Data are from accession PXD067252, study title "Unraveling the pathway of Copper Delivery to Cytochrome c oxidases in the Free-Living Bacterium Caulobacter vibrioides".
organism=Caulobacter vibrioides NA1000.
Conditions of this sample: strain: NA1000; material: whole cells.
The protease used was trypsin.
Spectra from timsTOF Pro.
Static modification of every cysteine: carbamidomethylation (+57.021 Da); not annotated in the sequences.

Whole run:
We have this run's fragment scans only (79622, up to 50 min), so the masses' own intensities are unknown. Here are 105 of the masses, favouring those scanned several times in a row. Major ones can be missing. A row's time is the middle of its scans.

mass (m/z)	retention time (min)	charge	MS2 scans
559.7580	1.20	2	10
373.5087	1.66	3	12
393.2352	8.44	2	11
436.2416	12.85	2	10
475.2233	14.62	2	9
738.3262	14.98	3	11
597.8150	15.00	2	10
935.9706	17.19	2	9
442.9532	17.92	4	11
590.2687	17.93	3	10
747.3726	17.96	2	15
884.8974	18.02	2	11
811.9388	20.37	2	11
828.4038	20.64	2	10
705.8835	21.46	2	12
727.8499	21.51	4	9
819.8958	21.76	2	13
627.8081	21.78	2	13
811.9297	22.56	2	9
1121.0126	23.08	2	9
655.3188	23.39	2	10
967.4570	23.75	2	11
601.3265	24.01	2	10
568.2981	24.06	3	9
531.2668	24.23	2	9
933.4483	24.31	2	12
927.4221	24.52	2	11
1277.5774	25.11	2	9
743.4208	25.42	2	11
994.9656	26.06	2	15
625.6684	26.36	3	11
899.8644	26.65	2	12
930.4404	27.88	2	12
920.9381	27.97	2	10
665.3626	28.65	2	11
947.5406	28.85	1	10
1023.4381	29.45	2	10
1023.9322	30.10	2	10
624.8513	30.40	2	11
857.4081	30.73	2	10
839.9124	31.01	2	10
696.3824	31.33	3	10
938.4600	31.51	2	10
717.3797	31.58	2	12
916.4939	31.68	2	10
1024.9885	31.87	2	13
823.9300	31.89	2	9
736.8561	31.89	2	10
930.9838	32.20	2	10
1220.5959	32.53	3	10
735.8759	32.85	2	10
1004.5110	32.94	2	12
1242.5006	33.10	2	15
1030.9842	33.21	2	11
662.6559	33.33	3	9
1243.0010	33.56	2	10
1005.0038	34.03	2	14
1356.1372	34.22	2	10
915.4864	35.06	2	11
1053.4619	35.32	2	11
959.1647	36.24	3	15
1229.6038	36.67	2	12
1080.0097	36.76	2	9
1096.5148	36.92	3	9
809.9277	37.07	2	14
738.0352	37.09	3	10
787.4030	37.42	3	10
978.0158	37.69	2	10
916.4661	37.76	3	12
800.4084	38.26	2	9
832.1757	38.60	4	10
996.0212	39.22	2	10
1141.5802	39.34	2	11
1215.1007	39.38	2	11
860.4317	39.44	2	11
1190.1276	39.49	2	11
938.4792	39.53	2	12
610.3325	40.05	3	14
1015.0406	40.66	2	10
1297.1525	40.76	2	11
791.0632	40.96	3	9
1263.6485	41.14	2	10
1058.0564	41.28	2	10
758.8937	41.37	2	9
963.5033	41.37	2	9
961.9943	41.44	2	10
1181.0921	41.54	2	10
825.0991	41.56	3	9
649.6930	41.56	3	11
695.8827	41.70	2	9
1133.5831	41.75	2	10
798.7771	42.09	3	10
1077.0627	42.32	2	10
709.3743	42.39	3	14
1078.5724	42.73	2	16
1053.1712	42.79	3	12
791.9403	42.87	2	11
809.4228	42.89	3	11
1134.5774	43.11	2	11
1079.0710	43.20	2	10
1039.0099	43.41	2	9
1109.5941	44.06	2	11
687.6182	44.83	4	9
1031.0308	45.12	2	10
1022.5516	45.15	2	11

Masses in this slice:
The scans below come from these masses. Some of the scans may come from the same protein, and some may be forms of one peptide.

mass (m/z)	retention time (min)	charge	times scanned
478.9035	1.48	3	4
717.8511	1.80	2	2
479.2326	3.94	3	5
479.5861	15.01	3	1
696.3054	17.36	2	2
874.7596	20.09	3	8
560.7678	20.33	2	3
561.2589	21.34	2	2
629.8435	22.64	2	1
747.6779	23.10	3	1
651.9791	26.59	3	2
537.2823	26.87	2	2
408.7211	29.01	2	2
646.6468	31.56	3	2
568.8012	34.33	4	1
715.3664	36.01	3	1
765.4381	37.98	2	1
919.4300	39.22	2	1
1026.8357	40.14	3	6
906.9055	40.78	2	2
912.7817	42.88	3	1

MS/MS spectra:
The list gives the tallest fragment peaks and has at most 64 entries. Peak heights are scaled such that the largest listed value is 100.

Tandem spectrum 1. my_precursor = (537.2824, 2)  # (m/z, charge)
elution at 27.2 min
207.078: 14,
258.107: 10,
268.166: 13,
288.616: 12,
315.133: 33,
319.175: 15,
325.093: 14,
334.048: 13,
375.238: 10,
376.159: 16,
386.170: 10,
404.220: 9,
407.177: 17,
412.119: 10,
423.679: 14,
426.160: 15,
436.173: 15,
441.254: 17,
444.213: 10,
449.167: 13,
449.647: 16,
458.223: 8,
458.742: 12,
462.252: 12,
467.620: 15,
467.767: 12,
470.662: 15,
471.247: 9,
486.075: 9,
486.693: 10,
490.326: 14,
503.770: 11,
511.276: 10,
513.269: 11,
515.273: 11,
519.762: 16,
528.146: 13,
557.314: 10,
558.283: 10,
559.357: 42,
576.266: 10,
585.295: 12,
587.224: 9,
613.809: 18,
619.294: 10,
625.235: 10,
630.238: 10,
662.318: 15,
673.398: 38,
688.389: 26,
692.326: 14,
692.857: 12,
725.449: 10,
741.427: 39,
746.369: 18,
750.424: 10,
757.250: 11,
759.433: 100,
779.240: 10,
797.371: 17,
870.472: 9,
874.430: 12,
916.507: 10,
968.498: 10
Marked peaks:
759.433 y7+
559.357 y5+
741.427 y7-H2O+
315.133 b3+
688.389 y6+
375.238 y3+
386.170 b4+
870.472 y8-NH3+
Possible sequences:
1) DAQAEAILSR (probable)
Protein: Glucose/fructose transport protein (CCNA_00857, A0A0H3C6H3)

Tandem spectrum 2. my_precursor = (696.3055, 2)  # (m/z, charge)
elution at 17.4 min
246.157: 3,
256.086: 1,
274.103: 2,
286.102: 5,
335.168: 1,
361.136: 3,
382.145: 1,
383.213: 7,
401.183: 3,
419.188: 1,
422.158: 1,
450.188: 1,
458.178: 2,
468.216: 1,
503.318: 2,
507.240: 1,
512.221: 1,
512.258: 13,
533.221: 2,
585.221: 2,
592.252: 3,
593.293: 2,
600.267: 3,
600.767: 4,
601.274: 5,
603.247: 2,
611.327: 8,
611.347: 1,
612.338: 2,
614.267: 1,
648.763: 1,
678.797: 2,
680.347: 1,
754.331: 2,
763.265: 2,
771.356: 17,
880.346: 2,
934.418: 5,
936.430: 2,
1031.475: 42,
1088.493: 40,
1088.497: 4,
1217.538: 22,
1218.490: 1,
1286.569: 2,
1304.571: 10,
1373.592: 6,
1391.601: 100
Marked peaks:
1391.601 precursor+
1031.475 y8+
1088.493 y9+
1217.538 y10+
771.356 y6+
512.258 y4+
1304.571 y11+
611.327 y5+
383.213 y3+
934.418 y7+
286.102 b3-H2O+
601.274 y10-H2O++ iso2
600.767 y10-H2O++ iso1
600.267 y10-H2O++
361.136 b4+
246.157 y2+
274.103 internal-SEG
880.346 b8+
754.331 y6-NH3+
603.247 b6-H2O+
763.265 b7-H2O+
1286.569 y11-H2O+
507.240 y8-H2O++
Possible sequences:
1) SSEGPYCVEHAR (confident)
Protein: Cell cycle regulatory protein GcrA (gcrA, A0A0H3C9J4)

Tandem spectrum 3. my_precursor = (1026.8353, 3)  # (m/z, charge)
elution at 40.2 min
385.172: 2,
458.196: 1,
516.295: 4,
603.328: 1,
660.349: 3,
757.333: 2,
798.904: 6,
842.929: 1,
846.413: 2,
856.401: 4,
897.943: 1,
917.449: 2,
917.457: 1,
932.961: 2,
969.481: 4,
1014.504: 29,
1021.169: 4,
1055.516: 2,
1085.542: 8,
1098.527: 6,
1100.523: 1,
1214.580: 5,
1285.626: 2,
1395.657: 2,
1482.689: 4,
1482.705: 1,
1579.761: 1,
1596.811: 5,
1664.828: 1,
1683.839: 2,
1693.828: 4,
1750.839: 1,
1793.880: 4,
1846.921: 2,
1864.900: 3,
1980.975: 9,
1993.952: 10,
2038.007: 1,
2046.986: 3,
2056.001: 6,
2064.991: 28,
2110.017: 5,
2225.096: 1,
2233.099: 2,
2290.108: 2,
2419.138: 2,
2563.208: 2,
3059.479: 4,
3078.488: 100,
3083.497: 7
Marked peaks:
3078.488 precursor+
1014.504 y10+
2064.991 b20+
1993.952 b19+
1980.975 y20+
1085.542 y11+
1098.527 b10+
798.904 y16++
2110.017 y21+
1596.811 y16+
1214.580 y12+
969.481 b9+
1793.880 b17+
516.295 y4+
1482.689 b14+
1021.169 precursor-NH3+++
856.401 b8+
660.349 y6+
2046.986 b20-H2O+
1864.900 b18+
1683.839 y17+
2419.138 b24+
2563.208 b26+
757.333 b7+
1285.626 y13+
932.961 b18++
846.413 y8+
1846.921 b18-H2O+
1395.657 b13+
2233.099 b22+
917.449 y9+
1055.516 y21++
385.172 internal-PEAS
2290.108 b23+
458.196 b4+
603.328 y5+
1482.705 y15-NH3+
1579.761 b15+
Possible sequences:
1) GERDPMAVIEPEASPLTAEAPAGEGSPMLR (confident)
Protein: DUF4167 domain-containing protein (CCNA_00920, A0A0H3C6N5)

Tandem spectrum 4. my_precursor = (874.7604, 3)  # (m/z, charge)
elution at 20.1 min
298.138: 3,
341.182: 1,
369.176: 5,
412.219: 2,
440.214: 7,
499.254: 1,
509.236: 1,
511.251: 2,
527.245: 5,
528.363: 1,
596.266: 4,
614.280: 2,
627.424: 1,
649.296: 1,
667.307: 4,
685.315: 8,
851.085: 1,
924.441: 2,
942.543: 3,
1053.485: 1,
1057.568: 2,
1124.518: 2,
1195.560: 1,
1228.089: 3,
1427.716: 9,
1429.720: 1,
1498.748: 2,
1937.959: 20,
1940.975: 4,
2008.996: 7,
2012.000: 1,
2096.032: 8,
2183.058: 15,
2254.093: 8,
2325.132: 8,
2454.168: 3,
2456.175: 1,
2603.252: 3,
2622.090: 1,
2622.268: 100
Marked peaks:
2622.268 precursor+
1937.959 y19+
2183.058 y22+
1427.716 y13+
2254.093 y23+
2325.132 y24+
685.315 b8+
2096.032 y21+
440.214 b5+
2008.996 y20+
369.176 b4+
527.245 b6+
667.307 b8-H2O+
596.266 b7-H2O+
298.138 b3+
2454.168 y25+
942.543 y8+
924.441 b11+
412.219 a5+
614.280 b7+
1124.518 b13+
1057.568 y9+
511.251 internal-PAAEAA
1498.748 y14+
509.236 b6-H2O+
627.424 y5+
528.363 y4+
1195.560 b14+
1053.485 b12+
851.085 y26+++
499.254 a6+
341.182 a4+
Possible sequences:
1) APEAASSAPAAEAAPASDDGEEVKKPR (confident)
Protein: DUF4167 domain-containing protein (CCNA_00920, A0A0H3C6N5)

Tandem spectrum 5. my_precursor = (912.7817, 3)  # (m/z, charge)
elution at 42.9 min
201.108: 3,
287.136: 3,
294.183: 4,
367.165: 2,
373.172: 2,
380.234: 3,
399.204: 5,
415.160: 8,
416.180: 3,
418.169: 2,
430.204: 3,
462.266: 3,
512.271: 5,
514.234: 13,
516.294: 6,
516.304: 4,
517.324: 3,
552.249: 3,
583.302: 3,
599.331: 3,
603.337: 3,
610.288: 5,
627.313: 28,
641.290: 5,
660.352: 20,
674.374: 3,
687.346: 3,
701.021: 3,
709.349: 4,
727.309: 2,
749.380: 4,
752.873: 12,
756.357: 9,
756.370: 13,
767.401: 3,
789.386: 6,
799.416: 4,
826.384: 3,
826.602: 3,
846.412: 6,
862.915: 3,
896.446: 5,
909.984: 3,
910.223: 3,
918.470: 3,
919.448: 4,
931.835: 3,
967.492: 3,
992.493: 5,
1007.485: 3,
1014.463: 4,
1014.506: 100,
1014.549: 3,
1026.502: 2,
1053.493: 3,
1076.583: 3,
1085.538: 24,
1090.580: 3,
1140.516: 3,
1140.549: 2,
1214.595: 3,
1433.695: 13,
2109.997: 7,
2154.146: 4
Compared with scan 3, this peptide measures about 342.16 Da lighter. Shared peaks include scan 3's y4+, y5+, y6+, y8+, y10+, y11+, y12+ and y21+. Moved by the same mass: that scan's b8+ to 514.234 (b5+ here), b9+ to 627.313 (b6+ here), b10+ to 756.357 (b7+ here), b13+ to 1053.493 (b10+ here), b14+ to 1140.516 (b11+ here).
Marked peaks:
1014.506 y10+
627.313 b6+
1085.538 y11+
660.352 y6+
514.234 b5+
1433.695 b14-H2O+
756.357 b7+
415.160 b4+
2109.997 y21+
516.294 y4+
789.386 y7+
846.412 y8+
399.204 internal-PMAV
512.271 internal-PLTAE
603.337 y5+
1214.595 y12+
1053.493 b10+
1140.516 b11+
373.172 internal-TAEA
Possible sequences:
1) DPMAVIEPEASPLTAEAPAGEGSPMLR (confident)
Protein: DUF4167 domain-containing protein (CCNA_00920, A0A0H3C6N5)

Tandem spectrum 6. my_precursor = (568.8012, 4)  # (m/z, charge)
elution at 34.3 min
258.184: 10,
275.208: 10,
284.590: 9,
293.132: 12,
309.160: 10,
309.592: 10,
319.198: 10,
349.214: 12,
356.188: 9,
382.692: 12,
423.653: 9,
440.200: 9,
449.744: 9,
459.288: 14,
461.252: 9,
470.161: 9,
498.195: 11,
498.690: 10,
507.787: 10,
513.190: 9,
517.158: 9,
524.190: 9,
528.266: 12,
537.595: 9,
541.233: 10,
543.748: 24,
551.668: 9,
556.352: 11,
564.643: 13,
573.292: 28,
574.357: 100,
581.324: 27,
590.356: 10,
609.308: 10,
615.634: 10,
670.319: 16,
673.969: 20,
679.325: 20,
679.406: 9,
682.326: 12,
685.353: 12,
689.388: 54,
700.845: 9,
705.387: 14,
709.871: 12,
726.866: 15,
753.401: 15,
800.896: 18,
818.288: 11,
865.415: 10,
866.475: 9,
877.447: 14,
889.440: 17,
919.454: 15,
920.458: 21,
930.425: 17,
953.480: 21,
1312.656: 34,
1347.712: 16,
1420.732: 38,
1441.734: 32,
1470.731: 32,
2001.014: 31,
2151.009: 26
Marked peaks:
574.357 y5+
689.388 y6+
1470.731 b14+
2001.014 y18+
679.325 b13++
1347.712 y12-H2O+
670.319 b13-H2O++
726.866 b14-H2O++
459.288 y4-H2O+
705.387 y19+++
682.326 b7+
556.352 y5-H2O+
275.208 y2+
258.184 y2-NH3+
Possible sequences:
1) ASLSADHKPTFSDLLDPTTKK (probable)
Protein: Glucose/fructose transport protein (CCNA_00857, A0A0H3C6H3)

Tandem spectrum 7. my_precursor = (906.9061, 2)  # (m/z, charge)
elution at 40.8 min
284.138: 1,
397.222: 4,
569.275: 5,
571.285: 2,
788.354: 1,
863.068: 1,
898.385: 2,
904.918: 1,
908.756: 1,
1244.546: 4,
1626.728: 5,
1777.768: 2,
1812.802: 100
Marked peaks:
1812.802 precursor+
569.275 b5+
1626.728 y15+
1244.546 y11+
397.222 b3+
898.385 precursor-NH3++
284.138 b2+
Possible sequences:
1) WPIGDPSSEGFTFCGR (probable)
Protein: Cell cycle regulatory protein GcrA (gcrA, A0A0H3C9J4)

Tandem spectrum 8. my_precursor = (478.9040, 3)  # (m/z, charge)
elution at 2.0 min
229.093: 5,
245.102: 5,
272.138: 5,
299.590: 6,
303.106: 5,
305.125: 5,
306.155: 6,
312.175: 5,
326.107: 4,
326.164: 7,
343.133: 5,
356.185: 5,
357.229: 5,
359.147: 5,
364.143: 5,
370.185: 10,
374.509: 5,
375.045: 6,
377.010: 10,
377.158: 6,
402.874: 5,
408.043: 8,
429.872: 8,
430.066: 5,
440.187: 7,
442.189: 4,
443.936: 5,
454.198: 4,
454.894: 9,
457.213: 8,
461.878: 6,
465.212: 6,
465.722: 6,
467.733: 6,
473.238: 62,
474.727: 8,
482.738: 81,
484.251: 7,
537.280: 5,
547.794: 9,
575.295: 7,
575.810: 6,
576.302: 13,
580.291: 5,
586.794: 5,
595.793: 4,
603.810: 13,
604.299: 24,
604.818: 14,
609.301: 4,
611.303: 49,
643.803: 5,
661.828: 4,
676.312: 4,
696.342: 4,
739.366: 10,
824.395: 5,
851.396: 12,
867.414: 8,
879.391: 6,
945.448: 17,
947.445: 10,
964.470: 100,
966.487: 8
Marked peaks:
964.470 y8+
482.738 y8++
611.303 y5+
603.810 y11++
739.366 y6+
370.185 y6++
947.445 y8-NH3+
867.414 y7+
457.213 y4-NH3+
575.295 y10++
306.155 y5++
402.874 y11+++
272.138 y2-NH3+
229.093 b3+
824.395 b9+
343.133 b5+
676.312 internal-PQQHNA
326.107 b5-NH3+
454.198 b6-NH3+
696.342 b8+
Possible sequences:
1) GGNGGKPQQHNANR (confident)
Protein: DUF4167 domain-containing protein (CCNA_00920, A0A0H3C6N5)

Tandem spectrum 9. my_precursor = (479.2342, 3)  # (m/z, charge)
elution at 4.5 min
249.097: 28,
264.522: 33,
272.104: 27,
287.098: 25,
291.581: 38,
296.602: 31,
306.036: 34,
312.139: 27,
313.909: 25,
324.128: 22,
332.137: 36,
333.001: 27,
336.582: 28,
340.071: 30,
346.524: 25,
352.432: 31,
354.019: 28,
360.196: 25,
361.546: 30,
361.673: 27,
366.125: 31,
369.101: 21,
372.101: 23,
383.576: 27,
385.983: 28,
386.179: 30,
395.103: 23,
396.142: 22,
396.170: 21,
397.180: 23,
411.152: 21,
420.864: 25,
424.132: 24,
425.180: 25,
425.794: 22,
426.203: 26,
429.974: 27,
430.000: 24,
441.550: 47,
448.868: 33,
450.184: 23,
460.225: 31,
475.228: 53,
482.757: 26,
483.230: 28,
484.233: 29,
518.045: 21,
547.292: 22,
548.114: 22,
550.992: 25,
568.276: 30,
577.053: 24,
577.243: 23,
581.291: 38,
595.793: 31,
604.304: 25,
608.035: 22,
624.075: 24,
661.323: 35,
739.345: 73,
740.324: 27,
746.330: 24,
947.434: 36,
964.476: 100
Marked peaks: nothing assigned
Possible sequences: no peptide assigned

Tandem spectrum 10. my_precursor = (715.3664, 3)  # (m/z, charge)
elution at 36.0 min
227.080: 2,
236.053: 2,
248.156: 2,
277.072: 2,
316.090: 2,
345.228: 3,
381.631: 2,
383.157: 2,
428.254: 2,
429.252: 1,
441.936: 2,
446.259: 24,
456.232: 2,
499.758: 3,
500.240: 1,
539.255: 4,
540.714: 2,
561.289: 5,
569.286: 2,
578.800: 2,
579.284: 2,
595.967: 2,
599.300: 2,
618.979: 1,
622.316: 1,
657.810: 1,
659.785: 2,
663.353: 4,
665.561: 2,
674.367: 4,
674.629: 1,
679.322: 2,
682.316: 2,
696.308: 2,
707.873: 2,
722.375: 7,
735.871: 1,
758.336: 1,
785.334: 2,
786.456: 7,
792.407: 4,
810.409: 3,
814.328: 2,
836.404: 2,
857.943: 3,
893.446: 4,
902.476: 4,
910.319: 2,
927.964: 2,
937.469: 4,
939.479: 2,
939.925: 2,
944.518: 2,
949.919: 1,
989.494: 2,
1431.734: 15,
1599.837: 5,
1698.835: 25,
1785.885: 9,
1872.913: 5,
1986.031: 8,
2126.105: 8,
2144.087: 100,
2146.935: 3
Against scan 6, this peptide measures about 128.10 Da lighter. Shared peaks include that scan's b7+ and b13++. Moved by the same mass: that scan's y5+ to 446.259 (y4+ here), y6+ to 561.289 (y5+ here), y18+ to 1872.913 (y17+ here).
Marked peaks:
2144.087 precursor+
1698.835 b16+
446.259 y4+
1785.885 y16+
1986.031 y18+
561.289 y5+
1872.913 y17+
1599.837 y14+
893.446 y16++
902.476 y8+
674.367 y6+
792.407 b15++
857.943 y15++
810.409 b8+
248.156 y2+
569.286 b11-H2O++
927.964 y17-H2O++
428.254 y4-H2O+
679.322 b13++
682.316 b7+
735.871 b14++
Possible sequences:
1) ASLSADHKPTFSDLLDPTTK (confident)
Protein: Glucose/fructose transport protein (CCNA_00857, A0A0H3C6H3)

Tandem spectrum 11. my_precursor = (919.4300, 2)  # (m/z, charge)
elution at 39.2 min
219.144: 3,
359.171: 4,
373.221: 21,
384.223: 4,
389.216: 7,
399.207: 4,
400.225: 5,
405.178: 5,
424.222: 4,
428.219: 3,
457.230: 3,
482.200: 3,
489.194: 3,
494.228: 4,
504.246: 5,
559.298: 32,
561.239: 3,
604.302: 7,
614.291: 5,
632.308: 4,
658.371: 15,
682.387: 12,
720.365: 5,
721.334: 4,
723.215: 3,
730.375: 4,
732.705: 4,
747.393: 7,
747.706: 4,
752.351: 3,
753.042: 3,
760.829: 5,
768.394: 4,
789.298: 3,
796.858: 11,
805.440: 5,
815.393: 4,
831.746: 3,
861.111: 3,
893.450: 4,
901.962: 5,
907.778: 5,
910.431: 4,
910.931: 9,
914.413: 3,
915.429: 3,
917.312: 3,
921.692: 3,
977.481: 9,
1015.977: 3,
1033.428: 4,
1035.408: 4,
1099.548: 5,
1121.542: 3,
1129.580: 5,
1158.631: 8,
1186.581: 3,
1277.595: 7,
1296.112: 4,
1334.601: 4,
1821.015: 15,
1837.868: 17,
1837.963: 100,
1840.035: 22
Marked peaks:
559.298 y4+
373.221 y3+
658.371 y5+
910.931 precursor-NH3++
977.481 y8+
389.216 b4+
1277.595 y11+
614.291 b7-H2O+
760.829 y14++
805.440 y6+
405.178 internal-FAAD
504.246 b5+
632.308 b7+
910.431 precursor-H2O++
1033.428 b11+
1334.601 y12+
Possible sequences:
1) VFAADGANDGDFVWTPR (confident)
Protein: Adenine DNA glycosylase (CCNA_00381, A0A0H3C6P6)

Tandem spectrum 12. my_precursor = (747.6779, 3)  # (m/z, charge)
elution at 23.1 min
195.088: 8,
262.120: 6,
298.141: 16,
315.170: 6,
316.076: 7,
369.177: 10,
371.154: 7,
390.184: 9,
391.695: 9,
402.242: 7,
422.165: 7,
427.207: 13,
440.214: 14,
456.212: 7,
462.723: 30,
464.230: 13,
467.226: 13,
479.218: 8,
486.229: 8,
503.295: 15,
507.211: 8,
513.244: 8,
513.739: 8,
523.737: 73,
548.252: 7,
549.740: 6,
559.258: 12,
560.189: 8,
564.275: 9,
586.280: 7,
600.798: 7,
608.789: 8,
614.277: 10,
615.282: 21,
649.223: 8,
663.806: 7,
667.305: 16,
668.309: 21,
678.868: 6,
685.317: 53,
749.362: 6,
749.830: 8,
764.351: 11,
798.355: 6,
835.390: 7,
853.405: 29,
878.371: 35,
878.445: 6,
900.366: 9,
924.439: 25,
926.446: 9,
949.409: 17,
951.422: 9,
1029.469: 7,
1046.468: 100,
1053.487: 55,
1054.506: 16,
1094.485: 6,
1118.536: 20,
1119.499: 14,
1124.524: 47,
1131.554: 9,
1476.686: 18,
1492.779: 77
Against scan 4, the neutral mass is about 381.25 Da lighter. The peaks in common include scan 4's b3+, b4+, b5+, b7+, b8+, b11+, b12+ and b13+. Shifted by that mass: that scan's y13+ to 1046.468 (y10+ here).
Marked peaks:
1046.468 y10+
523.737 y10++
1053.487 b12+
685.317 b8+
1124.524 b13+
878.371 y8+
853.405 b10+
924.439 b11+
949.409 y9+
667.305 b8-H2O+
298.141 b3+
440.214 b5+
559.258 y11++
764.351 b9-H2O+
369.177 b4+
614.277 b7+
371.154 internal-PASD
835.390 b10-H2O+
456.212 internal-PEAAS
586.280 a7+
Possible sequences:
1) APEAASSAPAAEAAPASDDGEEVK (probable)
2) PAEAASSAPAAEAAPASDDGEEVK (unlikely)
Protein: DUF4167 domain-containing protein (CCNA_00920, A0A0H3C6N5)

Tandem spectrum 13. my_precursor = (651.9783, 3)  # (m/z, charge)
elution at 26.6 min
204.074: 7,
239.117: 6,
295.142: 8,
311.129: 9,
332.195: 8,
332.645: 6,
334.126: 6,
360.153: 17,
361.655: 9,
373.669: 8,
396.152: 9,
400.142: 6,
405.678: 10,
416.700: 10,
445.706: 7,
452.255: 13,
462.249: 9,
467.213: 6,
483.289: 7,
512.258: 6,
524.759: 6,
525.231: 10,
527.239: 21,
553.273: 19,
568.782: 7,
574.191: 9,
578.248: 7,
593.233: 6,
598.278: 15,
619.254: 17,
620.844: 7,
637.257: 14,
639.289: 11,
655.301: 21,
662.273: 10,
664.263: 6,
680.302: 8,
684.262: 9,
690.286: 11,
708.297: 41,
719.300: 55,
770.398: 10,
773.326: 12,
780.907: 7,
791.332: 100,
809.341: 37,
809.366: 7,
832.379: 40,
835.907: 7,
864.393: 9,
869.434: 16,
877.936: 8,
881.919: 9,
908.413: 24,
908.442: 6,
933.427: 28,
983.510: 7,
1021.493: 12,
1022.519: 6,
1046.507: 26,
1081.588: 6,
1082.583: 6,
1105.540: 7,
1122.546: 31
Marked peaks:
791.332 b8-H2O+
719.300 y6+
708.297 b7+
832.379 y7+
809.341 b8+
1122.546 b11+
933.427 y8+
1046.507 y9+
908.413 b9+
527.239 y4-CH4SO+
655.301 y6-CH4SO+
619.254 b6-H2O+
360.153 y6++
869.434 y8-CH4SO+
598.278 y5-CH4SO+
637.257 b6+
1021.493 b10+
690.286 b7-H2O+
662.273 y5+
416.700 y7++
396.152 b3+
680.302 a7+
445.706 b9-H2O++
835.907 y16-NH3++
239.117 a2+
1082.583 y10-CH4SO+ iso1
1081.588 y10-CH4SO+
467.213 y8++
Possible sequences:
1) HEEPGSATVLTLGAHM(+15.99)CK (confident)
Protein: Cell cycle regulatory protein GcrA (gcrA, A0A0H3C9J4)

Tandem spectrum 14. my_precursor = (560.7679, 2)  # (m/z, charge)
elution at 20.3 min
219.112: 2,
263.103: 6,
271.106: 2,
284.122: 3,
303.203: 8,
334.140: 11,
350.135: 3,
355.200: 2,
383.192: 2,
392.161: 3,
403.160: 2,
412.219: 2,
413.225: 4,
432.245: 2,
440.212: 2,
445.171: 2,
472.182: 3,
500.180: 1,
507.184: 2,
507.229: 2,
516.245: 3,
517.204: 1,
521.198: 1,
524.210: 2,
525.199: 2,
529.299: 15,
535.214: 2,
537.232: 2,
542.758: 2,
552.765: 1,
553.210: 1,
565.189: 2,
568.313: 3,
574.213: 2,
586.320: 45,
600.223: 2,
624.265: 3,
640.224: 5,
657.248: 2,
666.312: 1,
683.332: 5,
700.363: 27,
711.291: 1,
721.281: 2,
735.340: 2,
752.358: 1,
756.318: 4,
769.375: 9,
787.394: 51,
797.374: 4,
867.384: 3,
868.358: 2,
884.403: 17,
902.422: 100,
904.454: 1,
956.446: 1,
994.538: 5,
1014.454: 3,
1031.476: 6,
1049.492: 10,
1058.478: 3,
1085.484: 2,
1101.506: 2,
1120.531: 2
Marked peaks:
902.422 y9+
787.394 y8+
586.320 y6+
700.363 y7+
884.403 y9-H2O+
529.299 y5+
334.140 b3+
1049.492 y10+
303.203 y3+
263.103 internal-FD
1031.476 y10-H2O+
683.332 y7-NH3+
568.313 y6-H2O+
350.135 internal-FDS
284.122 internal-GPE
516.245 y10-H2O++
219.112 b2+
432.245 y4+
403.160 b4-H2O+
1120.531 precursor+
535.214 b5+
383.192 internal-PEGV
517.204 b5-H2O+
Possible sequences:
1) AFDSNGPEGVK (confident)
Protein: DUF4167 domain-containing protein (CCNA_00920, A0A0H3C6N5)

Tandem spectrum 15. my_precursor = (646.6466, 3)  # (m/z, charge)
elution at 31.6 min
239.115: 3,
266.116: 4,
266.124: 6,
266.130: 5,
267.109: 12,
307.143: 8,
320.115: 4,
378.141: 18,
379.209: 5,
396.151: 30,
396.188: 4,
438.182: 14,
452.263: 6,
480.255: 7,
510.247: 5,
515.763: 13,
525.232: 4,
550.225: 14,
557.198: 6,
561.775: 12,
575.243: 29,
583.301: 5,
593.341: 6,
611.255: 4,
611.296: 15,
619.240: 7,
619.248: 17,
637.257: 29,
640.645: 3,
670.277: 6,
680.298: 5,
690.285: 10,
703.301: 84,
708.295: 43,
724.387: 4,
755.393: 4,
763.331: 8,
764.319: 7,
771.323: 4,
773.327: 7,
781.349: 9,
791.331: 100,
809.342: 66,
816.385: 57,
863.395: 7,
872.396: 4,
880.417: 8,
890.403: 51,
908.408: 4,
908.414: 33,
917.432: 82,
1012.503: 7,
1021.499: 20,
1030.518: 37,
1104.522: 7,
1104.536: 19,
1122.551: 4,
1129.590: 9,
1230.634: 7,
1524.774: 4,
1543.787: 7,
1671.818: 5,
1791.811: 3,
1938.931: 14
Against scan 13, this peptide measures about 16.00 Da lighter. The peaks in common include that scan's b3+, b6+, b7+, b8+, b9+, b10+ and b11+. Shifted by that mass: scan 13's y6+ to 703.301, y7+ to 816.385, y8+ to 917.432, y9+ to 1030.518.
Marked peaks:
791.331 b8-H2O+
703.301 y6+
917.432 y8+
809.342 b8+
816.385 y7+
890.403 b9-H2O+
708.295 b7+
1030.518 y9+
396.151 b3+
575.243 y4+
637.257 b6+
1021.499 b10+
1104.536 b11-H2O+
378.141 b3-H2O+
619.248 b6-H2O+
550.225 b5+
438.182 y3+
515.763 y9++
267.109 b2+
561.775 b11++
690.285 b7-H2O+
781.349 a8+
1129.590 y10+
880.417 a9+
307.143 y2+
1012.503 y9-H2O+
1230.634 y11+
266.124 internal-GAH
680.298 a7+
1671.818 y16+
379.209 internal-LGAH
1122.551 b11+
908.408 b9+
1524.774 y15-H2O+
640.645 precursor-H2O+++
1791.811 b17+
239.115 a2+
Possible sequences:
1) HEEPGSATVLTLGAHMCK (confident)
Protein: Cell cycle regulatory protein GcrA (gcrA, A0A0H3C9J4)

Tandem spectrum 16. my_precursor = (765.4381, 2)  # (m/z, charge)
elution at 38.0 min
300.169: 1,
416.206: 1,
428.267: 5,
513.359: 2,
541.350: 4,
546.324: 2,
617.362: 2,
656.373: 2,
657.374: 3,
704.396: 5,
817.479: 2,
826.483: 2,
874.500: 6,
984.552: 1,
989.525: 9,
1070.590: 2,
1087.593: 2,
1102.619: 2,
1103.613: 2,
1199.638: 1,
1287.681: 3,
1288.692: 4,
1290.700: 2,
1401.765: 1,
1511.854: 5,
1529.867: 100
Marked peaks:
1529.867 precursor+
989.525 y10+
874.500 y9+
704.396 y7+
428.267 b3+
1288.692 y12+
541.350 b4+
1103.613 y11+ iso1
656.373 b5+
1102.619 y11+
617.362 y6+
546.324 y5+
513.359 a4+
826.483 b7+
817.479 y8+
984.552 b9+
1199.638 b11+
1401.765 y13+
Possible sequences:
1) KLWLDGLSASQIAK (confident)
Protein: Cell cycle regulatory protein GcrA (gcrA, A0A0H3C9J4)

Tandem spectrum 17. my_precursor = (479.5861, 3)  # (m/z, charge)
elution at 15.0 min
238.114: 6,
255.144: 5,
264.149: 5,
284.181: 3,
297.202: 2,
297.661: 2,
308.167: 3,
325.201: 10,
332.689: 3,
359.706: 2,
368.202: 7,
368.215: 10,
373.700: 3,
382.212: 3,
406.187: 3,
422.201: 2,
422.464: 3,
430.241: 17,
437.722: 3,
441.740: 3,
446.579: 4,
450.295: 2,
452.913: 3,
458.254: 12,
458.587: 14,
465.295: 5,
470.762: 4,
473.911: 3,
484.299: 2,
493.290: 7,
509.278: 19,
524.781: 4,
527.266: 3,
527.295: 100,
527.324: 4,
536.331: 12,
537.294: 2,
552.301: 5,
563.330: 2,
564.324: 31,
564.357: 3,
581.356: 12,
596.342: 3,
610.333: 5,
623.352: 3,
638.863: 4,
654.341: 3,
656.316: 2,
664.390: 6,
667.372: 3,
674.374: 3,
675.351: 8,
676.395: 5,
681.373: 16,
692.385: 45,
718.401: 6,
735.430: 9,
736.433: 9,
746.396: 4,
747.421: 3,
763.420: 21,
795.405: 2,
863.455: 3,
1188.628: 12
Marked peaks:
527.295 y5+
692.385 b7+
564.324 b6+
763.420 b8+
509.278 y5-H2O+
430.241 y4+
681.373 y7-CH4SO+
458.587 precursor-CH4SO+++ iso1
458.254 precursor-CH4SO+++
536.331 a6+
325.201 b3+
735.430 a8+
675.351 b7-NH3+
493.290 b5+
664.390 a7+
610.333 y6-CH4SO+
255.144 y2-NH3+
264.149 y5++
465.295 a5+
746.396 b8-NH3+
373.700 b8-NH3++
382.212 b8++
473.911 precursor-NH3+++
674.374 b7-H2O+
308.167 b3-NH3+
297.202 a3+
656.316 y6-H2O+
Possible sequences:
1) PARPAAQAM(+15.99)PSAPR (confident)
Protein: Cell cycle regulatory protein GcrA (gcrA, A0A0H3C9J4)

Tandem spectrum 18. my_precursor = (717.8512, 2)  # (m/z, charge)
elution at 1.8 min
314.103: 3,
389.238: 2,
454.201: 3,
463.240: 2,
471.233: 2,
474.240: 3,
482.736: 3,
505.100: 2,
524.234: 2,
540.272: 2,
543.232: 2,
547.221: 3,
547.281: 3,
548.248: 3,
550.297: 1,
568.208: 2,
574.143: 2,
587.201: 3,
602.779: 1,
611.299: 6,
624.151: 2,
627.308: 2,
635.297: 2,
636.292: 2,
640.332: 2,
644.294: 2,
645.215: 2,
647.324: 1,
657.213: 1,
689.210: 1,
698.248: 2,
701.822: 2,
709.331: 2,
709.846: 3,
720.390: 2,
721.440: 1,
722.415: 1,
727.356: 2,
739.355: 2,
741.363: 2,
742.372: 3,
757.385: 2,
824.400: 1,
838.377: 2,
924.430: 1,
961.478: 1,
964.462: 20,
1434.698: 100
Same neutral mass as scan 8, at another charge and at about the same time. The peaks in common include scan 8's b9+, y5+, y6+, y8+ and y8++.
Marked peaks:
1434.698 precursor+
964.462 y8+
611.299 y5+
474.240 y4+
482.736 y8++
454.201 b6-NH3+
739.355 y6+
709.331 precursor-NH3++
471.233 b6+
824.400 b9+
Possible sequences:
1) GGNGGKPQQHNANR (probable)
Protein: DUF4167 domain-containing protein (CCNA_00920, A0A0H3C6N5)

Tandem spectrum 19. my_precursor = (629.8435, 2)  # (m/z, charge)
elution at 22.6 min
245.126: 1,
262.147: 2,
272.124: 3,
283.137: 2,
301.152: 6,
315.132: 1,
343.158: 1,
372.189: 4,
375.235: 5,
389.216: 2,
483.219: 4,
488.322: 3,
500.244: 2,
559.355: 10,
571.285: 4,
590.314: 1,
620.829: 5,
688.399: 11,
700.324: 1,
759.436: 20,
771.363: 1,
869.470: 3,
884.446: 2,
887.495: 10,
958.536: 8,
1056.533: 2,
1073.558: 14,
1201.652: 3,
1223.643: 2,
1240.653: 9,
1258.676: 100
Compared with scan 1, the neutral mass is about 185.12 Da heavier. The peaks in common include scan 1's y3+, y5+, y6+ and y7+. Moved by the same mass: scan 1's b3+ to 500.244 (b5+ here), b4+ to 571.285 (b6+ here).
Marked peaks:
1258.676 precursor+
759.436 y7+
1073.558 y10+
688.399 y6+
887.495 y8+
559.355 y5+
958.536 y9+
301.152 b3+
375.235 y3+
620.829 precursor-H2O++
571.285 b6+
372.189 b4+
483.219 b5-NH3+
1201.652 y11+
488.322 y4+
272.124 internal-AEA
884.446 b9+
283.137 b3-H2O+
500.244 b5+
262.147 y2+
1056.533 y10-NH3+
700.324 b7+
245.126 y2-NH3+
315.132 internal-DAQ
771.363 b8+
Possible sequences:
1) GKDAQAEAILSR (confident)
Protein: Glucose/fructose transport protein (CCNA_00857, A0A0H3C6H3)

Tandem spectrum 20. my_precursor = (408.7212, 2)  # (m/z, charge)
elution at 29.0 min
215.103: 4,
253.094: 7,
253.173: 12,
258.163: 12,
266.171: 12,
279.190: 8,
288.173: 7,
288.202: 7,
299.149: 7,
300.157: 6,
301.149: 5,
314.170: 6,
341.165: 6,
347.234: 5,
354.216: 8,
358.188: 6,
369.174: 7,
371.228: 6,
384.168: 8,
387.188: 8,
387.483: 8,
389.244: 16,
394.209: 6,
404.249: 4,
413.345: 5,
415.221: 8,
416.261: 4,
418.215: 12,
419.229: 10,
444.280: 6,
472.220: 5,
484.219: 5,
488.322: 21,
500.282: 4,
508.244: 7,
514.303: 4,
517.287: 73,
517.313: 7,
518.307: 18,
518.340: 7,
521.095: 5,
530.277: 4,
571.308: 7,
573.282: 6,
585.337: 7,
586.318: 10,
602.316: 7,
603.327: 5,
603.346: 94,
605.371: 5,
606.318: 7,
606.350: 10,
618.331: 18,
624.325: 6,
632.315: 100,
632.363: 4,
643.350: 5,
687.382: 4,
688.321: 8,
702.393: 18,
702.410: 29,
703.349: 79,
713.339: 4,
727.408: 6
Marked peaks:
632.315 y5+
703.349 y6+
517.287 y4+
418.215 y3+
300.157 b3+
472.220 internal-ADVW
Possible sequences:
1) LADVWGR (probable)
Protein: Glucose/fructose transport protein (CCNA_00857, A0A0H3C6H3)

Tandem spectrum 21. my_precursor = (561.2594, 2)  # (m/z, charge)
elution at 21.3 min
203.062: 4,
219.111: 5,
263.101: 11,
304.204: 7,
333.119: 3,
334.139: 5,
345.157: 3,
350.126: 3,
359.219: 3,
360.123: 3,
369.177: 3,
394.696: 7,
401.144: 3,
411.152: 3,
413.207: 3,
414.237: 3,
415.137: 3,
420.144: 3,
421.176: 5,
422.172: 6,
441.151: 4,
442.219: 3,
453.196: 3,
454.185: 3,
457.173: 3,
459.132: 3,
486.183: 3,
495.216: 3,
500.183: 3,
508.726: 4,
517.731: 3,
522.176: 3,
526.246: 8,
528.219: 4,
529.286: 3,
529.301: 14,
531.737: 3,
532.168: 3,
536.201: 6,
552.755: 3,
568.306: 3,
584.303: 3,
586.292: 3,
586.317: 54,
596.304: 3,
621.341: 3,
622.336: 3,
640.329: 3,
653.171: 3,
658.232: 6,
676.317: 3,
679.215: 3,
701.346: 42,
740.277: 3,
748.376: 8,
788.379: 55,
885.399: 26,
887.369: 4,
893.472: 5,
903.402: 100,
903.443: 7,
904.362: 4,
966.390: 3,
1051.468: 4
Compared with scan 14, this peptide measures about 0.98 Da heavier. The peaks in common include that scan's b2+, b3+, y5+ and y6+. Moved by the same mass: that scan's b5+ to 536.201, y7+ to 701.346, y8+ to 788.379, y9+ to 903.402.
Marked peaks:
903.402 y9+
788.379 y8+
586.317 y6+
701.346 y7+
885.399 y9-H2O+
529.301 y5+
263.101 internal-FD
394.696 y8++
536.201 b5+
334.139 b3+
421.176 b4+
219.111 b2+
552.755 precursor-NH3++
414.237 y4-H2O+
568.306 y6-H2O+
Possible sequences:
1) AFDSN(+0.98)GPEGVK (confident)
Protein: DUF4167 domain-containing protein (CCNA_00920, A0A0H3C6N5)

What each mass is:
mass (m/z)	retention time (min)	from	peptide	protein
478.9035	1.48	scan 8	GGNGGKPQQHNANR	DUF4167 domain-containing protein (A0A0H3C6N5)
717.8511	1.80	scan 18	GGNGGKPQQHNANR	DUF4167 domain-containing protein (A0A0H3C6N5)
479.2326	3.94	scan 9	unknown	-
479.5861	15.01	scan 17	PARPAAQAM(+15.99)PSAPR	gcrA
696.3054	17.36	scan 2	SSEGPYCVEHAR	gcrA
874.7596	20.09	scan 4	APEAASSAPAAEAAPASDDGEEVKKPR	DUF4167 domain-containing protein (A0A0H3C6N5)
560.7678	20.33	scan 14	AFDSNGPEGVK	DUF4167 domain-containing protein (A0A0H3C6N5)
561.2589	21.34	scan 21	AFDSN(+0.98)GPEGVK	DUF4167 domain-containing protein (A0A0H3C6N5)
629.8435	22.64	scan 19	GKDAQAEAILSR	Glucose/fructose transport protein (A0A0H3C6H3)
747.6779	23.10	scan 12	APEAASSAPAAEAAPASDDGEEVK	DUF4167 domain-containing protein (A0A0H3C6N5)
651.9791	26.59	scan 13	HEEPGSATVLTLGAHM(+15.99)CK	gcrA
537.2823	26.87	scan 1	DAQAEAILSR	Glucose/fructose transport protein (A0A0H3C6H3)
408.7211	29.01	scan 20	LADVWGR	Glucose/fructose transport protein (A0A0H3C6H3)
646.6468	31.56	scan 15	HEEPGSATVLTLGAHMCK	gcrA
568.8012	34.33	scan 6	ASLSADHKPTFSDLLDPTTKK	Glucose/fructose transport protein (A0A0H3C6H3)
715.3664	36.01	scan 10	ASLSADHKPTFSDLLDPTTK	Glucose/fructose transport protein (A0A0H3C6H3)
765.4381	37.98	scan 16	KLWLDGLSASQIAK	gcrA
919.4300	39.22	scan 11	VFAADGANDGDFVWTPR	Adenine DNA glycosylase (A0A0H3C6P6)
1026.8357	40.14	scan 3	GERDPMAVIEPEASPLTAEAPAGEGSPMLR	DUF4167 domain-containing protein (A0A0H3C6N5)
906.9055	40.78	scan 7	WPIGDPSSEGFTFCGR	gcrA
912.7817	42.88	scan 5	DPMAVIEPEASPLTAEAPAGEGSPMLR	DUF4167 domain-containing protein (A0A0H3C6N5)

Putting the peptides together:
- Scans 1, 6, 10, 19 and 20: 5 peptides of Glucose/fructose transport protein (CCNA_00857, A0A0H3C6H3). These scans cover residues 85-91, 224-235 and 251-271 of its 478 residues.
- Scans 2, 7, 13, 15, 16 and 17: 5 peptides of Cell cycle regulatory protein GcrA (gcrA, A0A0H3C9J4). These scans cover residues 13-26, 64-77, 102-135 and 137-148 of its 173 residues.
- Scans 3, 4, 5, 8, 12, 14, 18 and 21: 6 peptides of DUF4167 domain-containing protein (CCNA_00920, A0A0H3C6N5). These scans cover residues 17-41, 272-301 and 321-347 of its 370 residues.